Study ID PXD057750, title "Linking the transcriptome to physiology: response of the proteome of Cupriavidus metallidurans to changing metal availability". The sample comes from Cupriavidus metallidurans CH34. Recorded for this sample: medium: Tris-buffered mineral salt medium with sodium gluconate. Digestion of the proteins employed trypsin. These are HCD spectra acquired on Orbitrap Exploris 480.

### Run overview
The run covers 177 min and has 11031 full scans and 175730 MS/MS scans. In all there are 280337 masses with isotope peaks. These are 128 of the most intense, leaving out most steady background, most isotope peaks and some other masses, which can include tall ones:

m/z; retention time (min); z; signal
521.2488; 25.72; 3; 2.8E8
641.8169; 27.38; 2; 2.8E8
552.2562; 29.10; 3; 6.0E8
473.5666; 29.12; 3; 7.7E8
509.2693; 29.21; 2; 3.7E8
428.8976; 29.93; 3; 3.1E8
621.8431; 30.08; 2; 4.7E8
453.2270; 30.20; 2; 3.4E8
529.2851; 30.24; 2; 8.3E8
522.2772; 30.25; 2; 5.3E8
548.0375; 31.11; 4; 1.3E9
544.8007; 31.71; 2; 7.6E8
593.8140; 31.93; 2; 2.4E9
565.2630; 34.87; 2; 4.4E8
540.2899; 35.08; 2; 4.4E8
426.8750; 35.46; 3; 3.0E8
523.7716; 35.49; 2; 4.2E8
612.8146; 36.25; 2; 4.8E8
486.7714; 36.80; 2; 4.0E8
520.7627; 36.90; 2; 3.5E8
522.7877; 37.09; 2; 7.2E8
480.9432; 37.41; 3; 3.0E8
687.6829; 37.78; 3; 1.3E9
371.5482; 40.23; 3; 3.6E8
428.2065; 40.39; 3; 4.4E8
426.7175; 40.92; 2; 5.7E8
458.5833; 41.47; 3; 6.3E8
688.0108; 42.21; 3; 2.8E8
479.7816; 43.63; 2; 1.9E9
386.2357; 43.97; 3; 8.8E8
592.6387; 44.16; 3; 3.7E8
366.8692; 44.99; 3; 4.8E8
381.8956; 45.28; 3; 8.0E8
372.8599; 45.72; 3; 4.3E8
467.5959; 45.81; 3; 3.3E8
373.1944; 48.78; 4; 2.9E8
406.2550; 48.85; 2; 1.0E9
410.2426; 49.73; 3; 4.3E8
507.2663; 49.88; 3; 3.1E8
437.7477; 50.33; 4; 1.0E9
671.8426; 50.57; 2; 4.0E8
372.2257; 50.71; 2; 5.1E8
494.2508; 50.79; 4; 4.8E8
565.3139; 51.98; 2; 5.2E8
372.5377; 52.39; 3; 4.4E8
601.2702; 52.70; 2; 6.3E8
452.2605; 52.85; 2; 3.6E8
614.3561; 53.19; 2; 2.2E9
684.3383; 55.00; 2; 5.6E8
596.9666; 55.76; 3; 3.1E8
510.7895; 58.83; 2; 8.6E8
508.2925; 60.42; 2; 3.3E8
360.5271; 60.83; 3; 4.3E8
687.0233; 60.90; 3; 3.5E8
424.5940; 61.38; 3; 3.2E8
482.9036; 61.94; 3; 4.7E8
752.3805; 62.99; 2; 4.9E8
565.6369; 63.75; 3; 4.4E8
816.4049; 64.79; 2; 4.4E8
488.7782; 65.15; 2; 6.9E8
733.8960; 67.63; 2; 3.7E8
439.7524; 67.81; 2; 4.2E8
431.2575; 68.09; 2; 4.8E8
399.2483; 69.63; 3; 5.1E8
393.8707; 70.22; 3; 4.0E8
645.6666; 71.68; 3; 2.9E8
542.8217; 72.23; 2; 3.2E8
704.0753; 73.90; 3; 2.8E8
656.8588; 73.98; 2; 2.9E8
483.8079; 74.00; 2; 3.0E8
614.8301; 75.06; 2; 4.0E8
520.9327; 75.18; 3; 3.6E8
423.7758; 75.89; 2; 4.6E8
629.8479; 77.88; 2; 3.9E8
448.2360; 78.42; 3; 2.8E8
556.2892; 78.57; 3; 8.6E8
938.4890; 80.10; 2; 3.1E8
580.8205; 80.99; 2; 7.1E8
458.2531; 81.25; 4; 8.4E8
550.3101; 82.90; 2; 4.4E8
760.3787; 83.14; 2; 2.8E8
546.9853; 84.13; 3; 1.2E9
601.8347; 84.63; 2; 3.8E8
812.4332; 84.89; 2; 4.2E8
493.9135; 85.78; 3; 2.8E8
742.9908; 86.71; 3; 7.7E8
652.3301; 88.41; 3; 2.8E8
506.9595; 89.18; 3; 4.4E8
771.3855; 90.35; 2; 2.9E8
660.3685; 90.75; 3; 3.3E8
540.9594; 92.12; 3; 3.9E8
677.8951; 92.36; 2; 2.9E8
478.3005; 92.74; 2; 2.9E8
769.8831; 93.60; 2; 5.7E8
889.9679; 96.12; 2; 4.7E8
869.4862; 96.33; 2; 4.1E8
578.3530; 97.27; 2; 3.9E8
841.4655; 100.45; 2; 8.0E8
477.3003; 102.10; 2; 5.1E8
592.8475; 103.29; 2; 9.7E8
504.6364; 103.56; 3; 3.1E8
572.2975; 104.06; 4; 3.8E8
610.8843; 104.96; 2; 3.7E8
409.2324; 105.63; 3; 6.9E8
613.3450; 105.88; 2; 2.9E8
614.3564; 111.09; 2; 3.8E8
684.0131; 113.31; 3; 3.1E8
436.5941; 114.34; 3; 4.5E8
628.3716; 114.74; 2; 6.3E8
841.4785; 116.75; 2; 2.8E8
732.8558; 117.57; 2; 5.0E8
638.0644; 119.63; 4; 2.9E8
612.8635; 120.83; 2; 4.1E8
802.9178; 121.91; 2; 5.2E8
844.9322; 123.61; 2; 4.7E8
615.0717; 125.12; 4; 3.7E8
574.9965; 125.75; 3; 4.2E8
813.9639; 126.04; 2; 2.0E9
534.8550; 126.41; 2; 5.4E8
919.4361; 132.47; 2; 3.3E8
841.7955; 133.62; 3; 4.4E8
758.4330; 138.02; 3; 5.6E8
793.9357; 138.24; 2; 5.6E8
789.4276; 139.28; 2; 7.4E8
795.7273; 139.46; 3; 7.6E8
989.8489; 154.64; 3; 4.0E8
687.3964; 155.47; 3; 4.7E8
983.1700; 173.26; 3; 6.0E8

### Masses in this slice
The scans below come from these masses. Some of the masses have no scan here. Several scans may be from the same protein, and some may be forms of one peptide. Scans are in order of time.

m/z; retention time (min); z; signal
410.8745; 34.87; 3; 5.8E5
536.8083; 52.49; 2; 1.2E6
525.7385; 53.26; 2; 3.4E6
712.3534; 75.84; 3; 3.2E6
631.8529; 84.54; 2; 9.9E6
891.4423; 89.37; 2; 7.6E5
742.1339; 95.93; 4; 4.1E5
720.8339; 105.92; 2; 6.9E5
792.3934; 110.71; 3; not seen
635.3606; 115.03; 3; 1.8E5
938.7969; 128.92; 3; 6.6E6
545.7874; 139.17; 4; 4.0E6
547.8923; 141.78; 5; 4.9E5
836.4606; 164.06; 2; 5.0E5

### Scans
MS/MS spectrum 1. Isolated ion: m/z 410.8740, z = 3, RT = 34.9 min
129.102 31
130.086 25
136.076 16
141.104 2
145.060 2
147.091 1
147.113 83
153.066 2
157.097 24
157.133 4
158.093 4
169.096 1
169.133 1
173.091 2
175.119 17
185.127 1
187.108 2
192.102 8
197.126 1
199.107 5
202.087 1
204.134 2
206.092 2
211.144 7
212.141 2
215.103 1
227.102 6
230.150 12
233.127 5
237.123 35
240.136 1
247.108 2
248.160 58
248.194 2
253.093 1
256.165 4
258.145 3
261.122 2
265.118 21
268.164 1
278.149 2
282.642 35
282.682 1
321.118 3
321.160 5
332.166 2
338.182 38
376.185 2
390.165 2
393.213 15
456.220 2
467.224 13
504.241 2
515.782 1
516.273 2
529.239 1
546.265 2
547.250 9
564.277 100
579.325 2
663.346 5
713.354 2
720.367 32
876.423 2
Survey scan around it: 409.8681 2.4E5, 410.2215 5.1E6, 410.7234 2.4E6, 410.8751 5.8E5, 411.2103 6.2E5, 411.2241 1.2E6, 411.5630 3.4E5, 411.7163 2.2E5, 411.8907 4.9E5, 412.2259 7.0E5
What each peak is: y1-H2O 129.102, y1-NH3 130.086, imm. Y 136.076, b2 145.060, y1 147.113, y2-NH3 187.108, y2 204.134, a3 230.150, b3-H2O 240.136, b3 258.145, int GLP 268.164, y5²⁺ 278.149, y4 456.220, y7 713.354, y8 876.423
Candidate: SGLPYASVHDGK
Estimated confidence: 70%
From: Peptidase, M20D subfamily (Rmet_0021, Q1LSG9), if the peptide is right

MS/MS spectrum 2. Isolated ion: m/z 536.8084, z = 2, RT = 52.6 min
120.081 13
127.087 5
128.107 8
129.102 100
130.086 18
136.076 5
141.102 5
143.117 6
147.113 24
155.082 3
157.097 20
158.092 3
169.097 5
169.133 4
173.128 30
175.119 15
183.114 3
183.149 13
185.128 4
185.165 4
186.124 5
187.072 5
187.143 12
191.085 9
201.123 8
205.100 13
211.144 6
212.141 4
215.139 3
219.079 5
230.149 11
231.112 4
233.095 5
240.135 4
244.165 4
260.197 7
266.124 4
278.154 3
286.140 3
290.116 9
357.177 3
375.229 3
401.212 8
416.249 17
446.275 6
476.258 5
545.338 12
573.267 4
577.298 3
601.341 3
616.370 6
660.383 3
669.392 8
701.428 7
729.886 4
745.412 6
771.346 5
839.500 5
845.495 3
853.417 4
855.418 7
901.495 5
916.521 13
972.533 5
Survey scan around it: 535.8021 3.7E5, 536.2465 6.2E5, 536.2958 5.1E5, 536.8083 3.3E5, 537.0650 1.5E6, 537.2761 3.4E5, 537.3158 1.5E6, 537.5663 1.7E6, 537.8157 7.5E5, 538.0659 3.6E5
What each peak is: a2 129.102, b2 157.097, y1-NH3 158.092, y1 175.119, a3 186.124, y3 375.229, y4 446.275, y5 545.338, y7 701.428, y10 916.521
Candidate: GVGGTGVVASLR
Estimated confidence: 99%
From: Peptidase, M20D subfamily (Rmet_0021, Q1LSG9)

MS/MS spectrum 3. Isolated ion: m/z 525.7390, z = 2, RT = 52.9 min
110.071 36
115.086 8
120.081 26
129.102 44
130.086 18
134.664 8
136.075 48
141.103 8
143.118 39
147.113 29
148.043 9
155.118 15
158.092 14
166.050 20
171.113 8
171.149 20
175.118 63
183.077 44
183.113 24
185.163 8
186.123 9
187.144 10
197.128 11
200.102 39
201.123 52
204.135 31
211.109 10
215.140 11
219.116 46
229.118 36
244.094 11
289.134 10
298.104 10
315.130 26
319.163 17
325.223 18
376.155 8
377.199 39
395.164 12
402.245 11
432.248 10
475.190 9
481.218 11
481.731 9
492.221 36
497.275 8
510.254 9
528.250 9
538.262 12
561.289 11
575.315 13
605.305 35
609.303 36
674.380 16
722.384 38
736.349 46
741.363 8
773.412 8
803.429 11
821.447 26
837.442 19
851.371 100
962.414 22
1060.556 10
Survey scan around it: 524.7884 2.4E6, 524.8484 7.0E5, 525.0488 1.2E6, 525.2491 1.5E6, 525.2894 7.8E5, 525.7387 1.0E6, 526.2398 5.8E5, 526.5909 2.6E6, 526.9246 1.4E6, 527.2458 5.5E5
What each peak is: y1-NH3 158.092, y1 175.118, b2-NH3 183.077, b2 200.102, y2-NH3 289.134, b3-NH3 298.104, b3 315.130, y3 377.199, y4-NH3 475.190, y8-H2O²⁺ 481.218, y4 492.221, y5 605.305, y6 736.349, y7 851.371
Candidate: AQDMLDAMR
Estimated confidence: 99%
From: Phenylalanine--tRNA ligase beta subunit (pheT, Q1LP75)

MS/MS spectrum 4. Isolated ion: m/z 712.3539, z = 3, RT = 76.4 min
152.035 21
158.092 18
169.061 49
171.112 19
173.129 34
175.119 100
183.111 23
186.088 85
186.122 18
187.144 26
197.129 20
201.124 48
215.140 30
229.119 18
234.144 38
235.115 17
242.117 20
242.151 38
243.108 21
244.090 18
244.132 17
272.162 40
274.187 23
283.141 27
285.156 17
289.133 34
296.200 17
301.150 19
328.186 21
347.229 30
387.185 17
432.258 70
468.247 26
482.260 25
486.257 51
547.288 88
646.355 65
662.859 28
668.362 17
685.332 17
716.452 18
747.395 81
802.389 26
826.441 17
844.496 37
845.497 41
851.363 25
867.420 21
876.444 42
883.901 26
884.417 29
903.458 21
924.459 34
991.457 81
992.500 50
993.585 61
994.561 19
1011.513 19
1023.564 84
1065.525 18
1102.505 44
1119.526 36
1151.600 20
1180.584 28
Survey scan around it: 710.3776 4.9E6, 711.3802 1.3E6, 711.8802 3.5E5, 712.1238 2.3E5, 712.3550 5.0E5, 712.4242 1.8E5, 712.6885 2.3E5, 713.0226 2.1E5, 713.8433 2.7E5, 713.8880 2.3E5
What each peak is: y1-NH3 158.092, a2 173.129, y1 175.119, b2-H2O 183.111, b2 201.124, y2 274.187, b3-H2O 296.200, y4 432.258, y5 547.288, y6 646.355, y7 747.395, b8 802.389, y8 876.444, b9 903.458, y9 991.457, y10-NH3 1102.505, y10 1119.526
Candidate: VTLQDTGSTLQDETVDSAVR
Estimated confidence: 99%
From: Phenylalanine--tRNA ligase beta subunit (pheT, Q1LP75)

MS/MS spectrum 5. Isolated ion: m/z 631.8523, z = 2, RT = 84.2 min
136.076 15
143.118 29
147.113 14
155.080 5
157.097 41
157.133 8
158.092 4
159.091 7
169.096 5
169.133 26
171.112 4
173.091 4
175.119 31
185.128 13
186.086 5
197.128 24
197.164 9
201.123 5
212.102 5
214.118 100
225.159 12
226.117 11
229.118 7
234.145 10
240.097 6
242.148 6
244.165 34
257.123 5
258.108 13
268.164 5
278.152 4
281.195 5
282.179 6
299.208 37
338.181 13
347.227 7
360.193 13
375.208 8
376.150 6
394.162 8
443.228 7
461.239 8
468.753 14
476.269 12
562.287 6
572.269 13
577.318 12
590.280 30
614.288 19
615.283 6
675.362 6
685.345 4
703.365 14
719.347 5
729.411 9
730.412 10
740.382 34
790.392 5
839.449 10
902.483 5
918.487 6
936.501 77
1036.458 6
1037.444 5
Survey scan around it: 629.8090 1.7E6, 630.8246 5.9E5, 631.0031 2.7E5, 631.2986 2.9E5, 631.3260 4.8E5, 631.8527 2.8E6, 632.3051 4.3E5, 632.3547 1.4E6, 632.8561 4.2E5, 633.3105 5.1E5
What each peak is: imm. Y 136.076, y1 147.113, b2 157.097, b3 214.118, y2 234.145, int GLP 268.164, y3 347.227, int PVY 360.193, int YTE-H2O 376.150, int YTE 394.162, int PVYT 461.239, y8²⁺ 468.753, y4 476.269, y5 577.318, int PVYTE 590.280, int PVYTEI 703.365, y6 740.382, y7 839.449, y8-H2O 918.487, y8 936.501
Candidate: GVGLPVYTEISK
Estimated confidence: 99%
From: Phenylalanine--tRNA ligase beta subunit (pheT, Q1LP75)

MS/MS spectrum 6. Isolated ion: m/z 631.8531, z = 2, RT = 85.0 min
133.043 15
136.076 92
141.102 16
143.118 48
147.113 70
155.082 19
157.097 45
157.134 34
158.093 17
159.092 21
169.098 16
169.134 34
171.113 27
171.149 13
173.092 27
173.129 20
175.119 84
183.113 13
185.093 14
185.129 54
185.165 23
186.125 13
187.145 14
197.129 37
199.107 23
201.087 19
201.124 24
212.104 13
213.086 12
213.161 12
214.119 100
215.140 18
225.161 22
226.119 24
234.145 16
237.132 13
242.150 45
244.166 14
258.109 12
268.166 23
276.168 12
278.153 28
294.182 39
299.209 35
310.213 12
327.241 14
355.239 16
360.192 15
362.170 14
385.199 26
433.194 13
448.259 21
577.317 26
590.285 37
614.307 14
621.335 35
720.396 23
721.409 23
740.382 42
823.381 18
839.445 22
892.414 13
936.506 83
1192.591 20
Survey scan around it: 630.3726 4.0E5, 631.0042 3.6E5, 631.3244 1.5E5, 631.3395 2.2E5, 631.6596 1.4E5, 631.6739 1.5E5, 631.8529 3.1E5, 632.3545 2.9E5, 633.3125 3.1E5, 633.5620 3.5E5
Same precursor as scan 5. The peaks in common include scan 5's b2, b3, y1, y2, y5, y6, y7 and y8.
What each peak is: imm. Y 136.076, y1 147.113, b2 157.097, a3 186.125, b3 214.119, y2 234.145, int GLP 268.166, int LPV 310.213, int PVY 360.192, y5 577.317, int PVYTE 590.285, y6 740.382, y7 839.445, y8 936.506
Candidate: GVGLPVYTEISK
Estimated confidence: 99%
From: Phenylalanine--tRNA ligase beta subunit (pheT, Q1LP75)

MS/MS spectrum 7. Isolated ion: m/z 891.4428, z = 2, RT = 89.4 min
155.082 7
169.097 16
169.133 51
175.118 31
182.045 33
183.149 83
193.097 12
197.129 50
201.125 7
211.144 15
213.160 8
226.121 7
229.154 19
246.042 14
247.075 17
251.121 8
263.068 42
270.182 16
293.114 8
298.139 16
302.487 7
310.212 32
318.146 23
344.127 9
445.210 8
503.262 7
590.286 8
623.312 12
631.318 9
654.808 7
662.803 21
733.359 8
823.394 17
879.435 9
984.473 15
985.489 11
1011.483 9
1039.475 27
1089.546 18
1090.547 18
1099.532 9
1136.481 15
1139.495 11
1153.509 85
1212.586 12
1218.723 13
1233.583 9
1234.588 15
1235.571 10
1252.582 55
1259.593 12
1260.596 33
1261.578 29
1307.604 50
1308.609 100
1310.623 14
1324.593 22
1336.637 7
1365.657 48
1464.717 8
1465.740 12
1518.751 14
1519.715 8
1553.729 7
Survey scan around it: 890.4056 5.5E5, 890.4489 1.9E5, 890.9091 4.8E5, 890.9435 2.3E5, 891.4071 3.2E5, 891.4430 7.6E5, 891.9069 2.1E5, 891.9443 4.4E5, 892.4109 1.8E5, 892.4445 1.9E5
What each peak is: y1 175.118, a2 193.097, int PVL 310.212, b3 318.146, y5 623.312, y7 823.394, y9 1039.475, y10-NH3 1136.481, y10 1153.509, y11-H2O 1234.588, y11-NH3 1235.571, y11 1252.582, b12 1260.596, y12 1365.657, y13 1464.717, b14-NH3 1519.715
Candidate: GYPVLVNSEAETEFAR
Estimated confidence: 99%
From: Peptidase, M20D subfamily (Rmet_0021, Q1LSG9)

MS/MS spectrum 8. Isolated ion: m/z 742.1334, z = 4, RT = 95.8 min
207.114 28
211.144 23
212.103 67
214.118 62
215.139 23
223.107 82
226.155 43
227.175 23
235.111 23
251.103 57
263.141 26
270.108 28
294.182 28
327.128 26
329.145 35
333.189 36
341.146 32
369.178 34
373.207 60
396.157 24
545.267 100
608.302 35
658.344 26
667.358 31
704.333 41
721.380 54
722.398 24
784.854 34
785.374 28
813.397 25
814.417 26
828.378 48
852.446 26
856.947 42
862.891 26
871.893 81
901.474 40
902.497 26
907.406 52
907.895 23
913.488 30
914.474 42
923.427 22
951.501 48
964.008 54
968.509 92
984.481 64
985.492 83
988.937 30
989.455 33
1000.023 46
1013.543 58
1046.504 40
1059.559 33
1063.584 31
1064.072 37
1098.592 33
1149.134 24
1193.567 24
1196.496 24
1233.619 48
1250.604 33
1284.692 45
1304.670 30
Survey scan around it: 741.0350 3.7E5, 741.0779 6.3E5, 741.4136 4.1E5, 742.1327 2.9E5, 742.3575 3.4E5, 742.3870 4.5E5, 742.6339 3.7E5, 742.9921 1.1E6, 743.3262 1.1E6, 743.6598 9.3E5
What each peak is: b2 214.118, int DPN 327.128, b3 329.145, y3 333.189, int PNE 341.146, int TIGT 373.207, y5 545.267, y6 658.344, y14²⁺ 721.380, y17²⁺ 856.947, y18²⁺ 913.488, b9-NH3 923.427, y9-NH3 951.501, y19²⁺ 964.008, y9 968.509, y20²⁺ 1013.543, y22²⁺ 1098.592, y23²⁺ 1149.134, y12 1233.619, y13 1304.670
Candidate: NVDPNETAVVTIGTLHAGHAPNVIPDSAR
Estimated confidence: 99%
From: Peptidase, M20D subfamily (Rmet_0021, Q1LSG9)
Further peaks fit a co-eluting peptide: YSYASSGTC[+57.0215]GFGHMLGEQFK [z=3] - b2 251.103, y2 294.182, y5 608.302, y9 1046.504, y10 1193.567, y11 1250.604

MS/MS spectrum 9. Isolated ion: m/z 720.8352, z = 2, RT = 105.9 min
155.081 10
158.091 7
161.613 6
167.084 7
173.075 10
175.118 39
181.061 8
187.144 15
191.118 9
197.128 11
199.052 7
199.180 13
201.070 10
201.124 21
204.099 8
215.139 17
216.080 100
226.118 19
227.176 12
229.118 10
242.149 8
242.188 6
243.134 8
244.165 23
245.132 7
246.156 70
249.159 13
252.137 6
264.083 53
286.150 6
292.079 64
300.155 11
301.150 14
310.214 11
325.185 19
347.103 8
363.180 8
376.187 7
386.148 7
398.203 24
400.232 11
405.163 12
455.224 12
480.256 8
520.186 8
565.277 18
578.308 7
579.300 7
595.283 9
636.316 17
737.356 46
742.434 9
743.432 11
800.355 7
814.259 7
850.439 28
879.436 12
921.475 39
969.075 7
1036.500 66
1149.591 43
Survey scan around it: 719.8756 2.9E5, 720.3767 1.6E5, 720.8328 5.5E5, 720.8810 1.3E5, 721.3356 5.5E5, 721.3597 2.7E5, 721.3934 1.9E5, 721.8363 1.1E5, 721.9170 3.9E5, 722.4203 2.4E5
What each peak is: y1-NH3 158.091, y1 175.118, int LT-CO 187.144, int LT-H2O 197.128, int ID-CO 201.124, int LT 215.139, int ID 229.118, int MI 245.132, y2 246.156, a2 264.083, b2 292.079, int IDA 300.155, b3 405.163, b4 520.186, y5 565.277, y6 636.316, y7 737.356, y8 850.439, y9 921.475, y10 1036.500, y11 1149.591
Candidate: C[+57.0215]MIDALTAGFDAR
Estimated confidence: 99%
From: Phenylalanine--tRNA ligase beta subunit (pheT, Q1LP75)

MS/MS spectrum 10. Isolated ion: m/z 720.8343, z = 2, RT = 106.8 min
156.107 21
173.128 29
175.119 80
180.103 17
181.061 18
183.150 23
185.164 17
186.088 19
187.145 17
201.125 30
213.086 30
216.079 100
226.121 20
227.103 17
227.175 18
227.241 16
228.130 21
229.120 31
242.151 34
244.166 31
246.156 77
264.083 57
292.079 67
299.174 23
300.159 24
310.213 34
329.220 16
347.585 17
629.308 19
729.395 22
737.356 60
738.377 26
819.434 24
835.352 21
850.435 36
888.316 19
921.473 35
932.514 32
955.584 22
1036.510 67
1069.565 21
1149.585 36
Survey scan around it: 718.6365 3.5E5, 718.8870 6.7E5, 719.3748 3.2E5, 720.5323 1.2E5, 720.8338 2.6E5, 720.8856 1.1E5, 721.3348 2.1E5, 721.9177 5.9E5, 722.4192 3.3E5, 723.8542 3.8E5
Same precursor as scan 9. Recurring here: scan 9's b2, y1, y2, y7, y8, y9, y10 and y11.
What each peak is: y1 175.119, y2 246.156, a2 264.083, b2 292.079, y7 737.356, y8 850.435, y9 921.473, y10 1036.510, y11 1149.585
Candidate: C[+57.0215]MIDALTAGFDAR
Estimated confidence: 99%
From: Phenylalanine--tRNA ligase beta subunit (pheT, Q1LP75)

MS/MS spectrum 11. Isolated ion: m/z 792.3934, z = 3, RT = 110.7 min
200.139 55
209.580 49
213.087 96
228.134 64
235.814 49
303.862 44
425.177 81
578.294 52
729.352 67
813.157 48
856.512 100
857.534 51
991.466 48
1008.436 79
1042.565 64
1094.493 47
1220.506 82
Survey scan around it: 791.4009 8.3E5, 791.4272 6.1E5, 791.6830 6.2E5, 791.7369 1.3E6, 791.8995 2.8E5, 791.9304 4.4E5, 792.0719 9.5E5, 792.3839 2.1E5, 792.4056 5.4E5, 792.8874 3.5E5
What each peak is: b4 425.177, y8 856.512, b9 1008.436, y10 1042.565, b11 1220.506
Candidate: SEHAPEIEDPDIDAPEVASILK
Estimated confidence: 60%
From: Peptidase, M20D subfamily (Rmet_0021, Q1LSG9), if the peptide is right

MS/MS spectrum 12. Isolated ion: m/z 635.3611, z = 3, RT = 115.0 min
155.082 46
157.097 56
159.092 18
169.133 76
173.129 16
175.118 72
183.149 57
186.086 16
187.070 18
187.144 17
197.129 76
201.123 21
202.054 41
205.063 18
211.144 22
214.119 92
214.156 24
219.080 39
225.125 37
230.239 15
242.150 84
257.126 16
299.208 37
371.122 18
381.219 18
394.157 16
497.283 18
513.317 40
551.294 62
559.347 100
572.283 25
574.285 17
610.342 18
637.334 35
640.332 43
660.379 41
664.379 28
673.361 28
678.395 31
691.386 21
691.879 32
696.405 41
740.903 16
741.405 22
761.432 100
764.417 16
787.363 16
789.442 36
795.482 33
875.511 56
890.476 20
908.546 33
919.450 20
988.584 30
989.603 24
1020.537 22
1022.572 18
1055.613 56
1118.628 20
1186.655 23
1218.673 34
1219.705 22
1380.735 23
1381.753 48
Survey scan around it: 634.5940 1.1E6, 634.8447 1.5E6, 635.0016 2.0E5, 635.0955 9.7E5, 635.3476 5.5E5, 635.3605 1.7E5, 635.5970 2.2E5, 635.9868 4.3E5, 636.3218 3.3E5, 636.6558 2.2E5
Relative to scan 6, this peptide measures about 641.37 Da heavier. Recurring here: that scan's b2 and b3. Moved by the same mass: scan 6's y2 to 875.511 (y8 here), y5 to 1218.673 (y11 here), y6 to 1381.753 (y12 here).
What each peak is: b2 157.097, y1 175.118, b3 214.119, int AAV 242.150, y5 513.317, y6 660.379, y12²⁺ 691.386, y13²⁺ 740.903, y13²⁺ M+1 741.405, y14²⁺ 789.442, y8 875.511, y9 988.584, y11 1218.673, y12 1381.753
Candidate: GVGLPVYTEISKFPAAVR
Estimated confidence: 99%
From: Phenylalanine--tRNA ligase beta subunit (pheT, Q1LP75)

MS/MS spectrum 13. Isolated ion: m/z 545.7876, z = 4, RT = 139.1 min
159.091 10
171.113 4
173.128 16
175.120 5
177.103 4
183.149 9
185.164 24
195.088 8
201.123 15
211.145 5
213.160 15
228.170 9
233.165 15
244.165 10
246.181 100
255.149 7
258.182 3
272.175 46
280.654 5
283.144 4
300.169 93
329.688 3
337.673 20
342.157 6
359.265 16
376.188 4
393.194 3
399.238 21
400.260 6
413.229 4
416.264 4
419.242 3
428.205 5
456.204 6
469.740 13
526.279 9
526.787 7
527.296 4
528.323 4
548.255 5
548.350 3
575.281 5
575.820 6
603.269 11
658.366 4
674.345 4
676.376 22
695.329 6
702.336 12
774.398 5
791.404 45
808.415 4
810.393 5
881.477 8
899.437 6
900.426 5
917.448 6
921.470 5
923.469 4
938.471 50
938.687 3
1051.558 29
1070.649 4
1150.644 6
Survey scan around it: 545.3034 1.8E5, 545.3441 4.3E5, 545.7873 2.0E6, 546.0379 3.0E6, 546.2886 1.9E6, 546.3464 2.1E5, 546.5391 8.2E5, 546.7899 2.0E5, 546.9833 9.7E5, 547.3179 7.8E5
What each peak is: y2 244.165, y5-H2O²⁺ 329.688, int FGH 342.157, int LFD 376.188, y3 400.260, a5 428.205, b5 456.204, y7²⁺ 469.740, y8²⁺ 526.279, y9²⁺ 575.820, b6 603.269, y5-H2O 658.366, a7 674.345, y5 676.376, b7 702.336, y6 791.404, y7 938.471, y8 1051.558
Candidate: GGFGHFVQSLVLFDEFRPK
Estimated confidence: 99%
From: Phenylalanine--tRNA ligase beta subunit (pheT, Q1LP75)

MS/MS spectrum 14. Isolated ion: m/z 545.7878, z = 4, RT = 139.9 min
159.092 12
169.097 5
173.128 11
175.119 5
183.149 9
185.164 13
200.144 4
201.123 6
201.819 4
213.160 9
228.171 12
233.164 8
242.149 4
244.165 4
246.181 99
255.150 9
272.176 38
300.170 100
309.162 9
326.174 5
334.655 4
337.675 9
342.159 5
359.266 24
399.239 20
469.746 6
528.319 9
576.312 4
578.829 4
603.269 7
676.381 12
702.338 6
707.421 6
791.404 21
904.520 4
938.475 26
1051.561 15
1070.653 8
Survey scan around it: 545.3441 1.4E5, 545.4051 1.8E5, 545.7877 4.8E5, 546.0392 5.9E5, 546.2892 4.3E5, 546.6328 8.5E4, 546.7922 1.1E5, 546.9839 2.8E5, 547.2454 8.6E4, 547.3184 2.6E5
Same precursor as scan 13. Shared peaks include that scan's b6, b7, y2, y5, y6, y7, y7²⁺ and y8.
What each peak is: y2 244.165, y7²⁺ 469.746, b6 603.269, y5 676.381, b7 702.338, y6 791.404, y7 938.475, y8 1051.561
Candidate: GGFGHFVQSLVLFDEFRPK
Estimated confidence: 90%
From: Phenylalanine--tRNA ligase beta subunit (pheT, Q1LP75)

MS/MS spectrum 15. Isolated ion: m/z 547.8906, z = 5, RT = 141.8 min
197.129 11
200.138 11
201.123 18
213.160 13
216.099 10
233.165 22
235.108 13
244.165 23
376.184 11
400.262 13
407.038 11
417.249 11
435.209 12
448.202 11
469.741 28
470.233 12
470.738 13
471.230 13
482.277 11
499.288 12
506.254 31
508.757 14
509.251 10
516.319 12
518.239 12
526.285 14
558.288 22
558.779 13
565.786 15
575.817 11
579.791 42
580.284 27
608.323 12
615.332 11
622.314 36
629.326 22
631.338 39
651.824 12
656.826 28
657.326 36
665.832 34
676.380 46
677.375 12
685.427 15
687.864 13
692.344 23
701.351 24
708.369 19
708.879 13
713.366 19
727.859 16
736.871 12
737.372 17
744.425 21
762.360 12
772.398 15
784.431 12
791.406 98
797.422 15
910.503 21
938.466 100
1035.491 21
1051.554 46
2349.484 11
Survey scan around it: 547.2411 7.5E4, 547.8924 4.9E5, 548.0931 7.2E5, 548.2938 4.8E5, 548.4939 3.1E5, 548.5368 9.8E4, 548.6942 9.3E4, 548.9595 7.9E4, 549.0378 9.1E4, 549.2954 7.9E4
What each peak is: y2 244.165, int LFD 376.184, y3 400.262, y7²⁺ 469.741, b10²⁺ 506.254, y8²⁺ 526.285, y9²⁺ 575.817, b11²⁺ 579.791, b12²⁺ 629.326, y5 676.380, y18³⁺ 708.369, b14-H2O²⁺ 727.859, b14²⁺ 736.871, b14²⁺ M+1 737.372, y6 791.406, y7 938.466, y8 1051.554
Candidate: AALDK[+57.0215]GGFGHFVQSLVLFDEFRPK
Estimated confidence: 30%
Not ruled out: AALDKGGFGH[+57.0215]FVQSLVLFDEFRPK - 30%; [+57.0215]-AALDKGGFGHFVQSLVLFDEFRPK - 5%
From: Phenylalanine--tRNA ligase beta subunit (pheT, Q1LP75), if the peptide is right

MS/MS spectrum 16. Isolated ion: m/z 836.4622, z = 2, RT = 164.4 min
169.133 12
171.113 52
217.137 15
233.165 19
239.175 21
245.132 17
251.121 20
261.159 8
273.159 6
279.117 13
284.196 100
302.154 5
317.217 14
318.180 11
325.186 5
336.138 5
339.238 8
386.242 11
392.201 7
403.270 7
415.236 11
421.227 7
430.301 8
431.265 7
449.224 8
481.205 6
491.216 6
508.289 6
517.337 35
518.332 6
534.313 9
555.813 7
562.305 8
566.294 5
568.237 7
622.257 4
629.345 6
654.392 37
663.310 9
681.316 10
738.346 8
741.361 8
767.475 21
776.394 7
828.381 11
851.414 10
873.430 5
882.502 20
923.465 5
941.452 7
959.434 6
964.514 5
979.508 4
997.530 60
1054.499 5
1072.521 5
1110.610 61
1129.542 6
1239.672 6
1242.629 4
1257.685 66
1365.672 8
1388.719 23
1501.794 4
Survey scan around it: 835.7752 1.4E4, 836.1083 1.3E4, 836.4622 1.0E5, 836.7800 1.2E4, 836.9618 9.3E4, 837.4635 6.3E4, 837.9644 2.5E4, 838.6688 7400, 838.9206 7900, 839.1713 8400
What each peak is: -
Candidate: unidentified

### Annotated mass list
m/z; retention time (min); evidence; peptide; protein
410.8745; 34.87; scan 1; SGLPYASVHDGK (uncertain); Peptidase, M20D subfamily (Q1LSG9), if the peptide is right
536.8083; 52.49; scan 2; GVGGTGVVASLR; Peptidase, M20D subfamily (Q1LSG9)
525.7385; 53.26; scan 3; AQDMLDAMR; pheT
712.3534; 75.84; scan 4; VTLQDTGSTLQDETVDSAVR; pheT
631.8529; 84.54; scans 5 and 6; GVGLPVYTEISK; pheT
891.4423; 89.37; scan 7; GYPVLVNSEAETEFAR; Peptidase, M20D subfamily (Q1LSG9)
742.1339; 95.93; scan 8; NVDPNETAVVTIGTLHAGHAPNVIPDSAR; Peptidase, M20D subfamily (Q1LSG9)
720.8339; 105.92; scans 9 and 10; C[+57.0215]MIDALTAGFDAR; pheT
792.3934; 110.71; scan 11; SEHAPEIEDPDIDAPEVASILK (uncertain); Peptidase, M20D subfamily (Q1LSG9), if the peptide is right
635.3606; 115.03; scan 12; GVGLPVYTEISKFPAAVR; pheT
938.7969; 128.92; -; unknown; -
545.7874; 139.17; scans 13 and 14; GGFGHFVQSLVLFDEFRPK; pheT
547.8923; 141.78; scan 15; AALDK[+57.0215]GGFGHFVQSLVLFDEFRPK (only a guess); pheT, if the peptide is right
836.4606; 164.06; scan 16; unknown; -

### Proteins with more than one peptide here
- Scans 2, 7 and 8: 3 peptides of Peptidase, M20D subfamily (Rmet_0021, Q1LSG9). These scans cover residues 89-100, 263-291 and 333-348 of its 425 residues. Scans 1 and 11 may belong here too.
- Scans 3, 4, 5, 6, 9, 10, 12, 13 and 14: 6 peptides of Phenylalanine--tRNA ligase beta subunit (pheT, Q1LP75). These scans cover residues 702-719, 731-739, 745-763 and 780-812 of its 815 residues. Scan 15 may belong here too.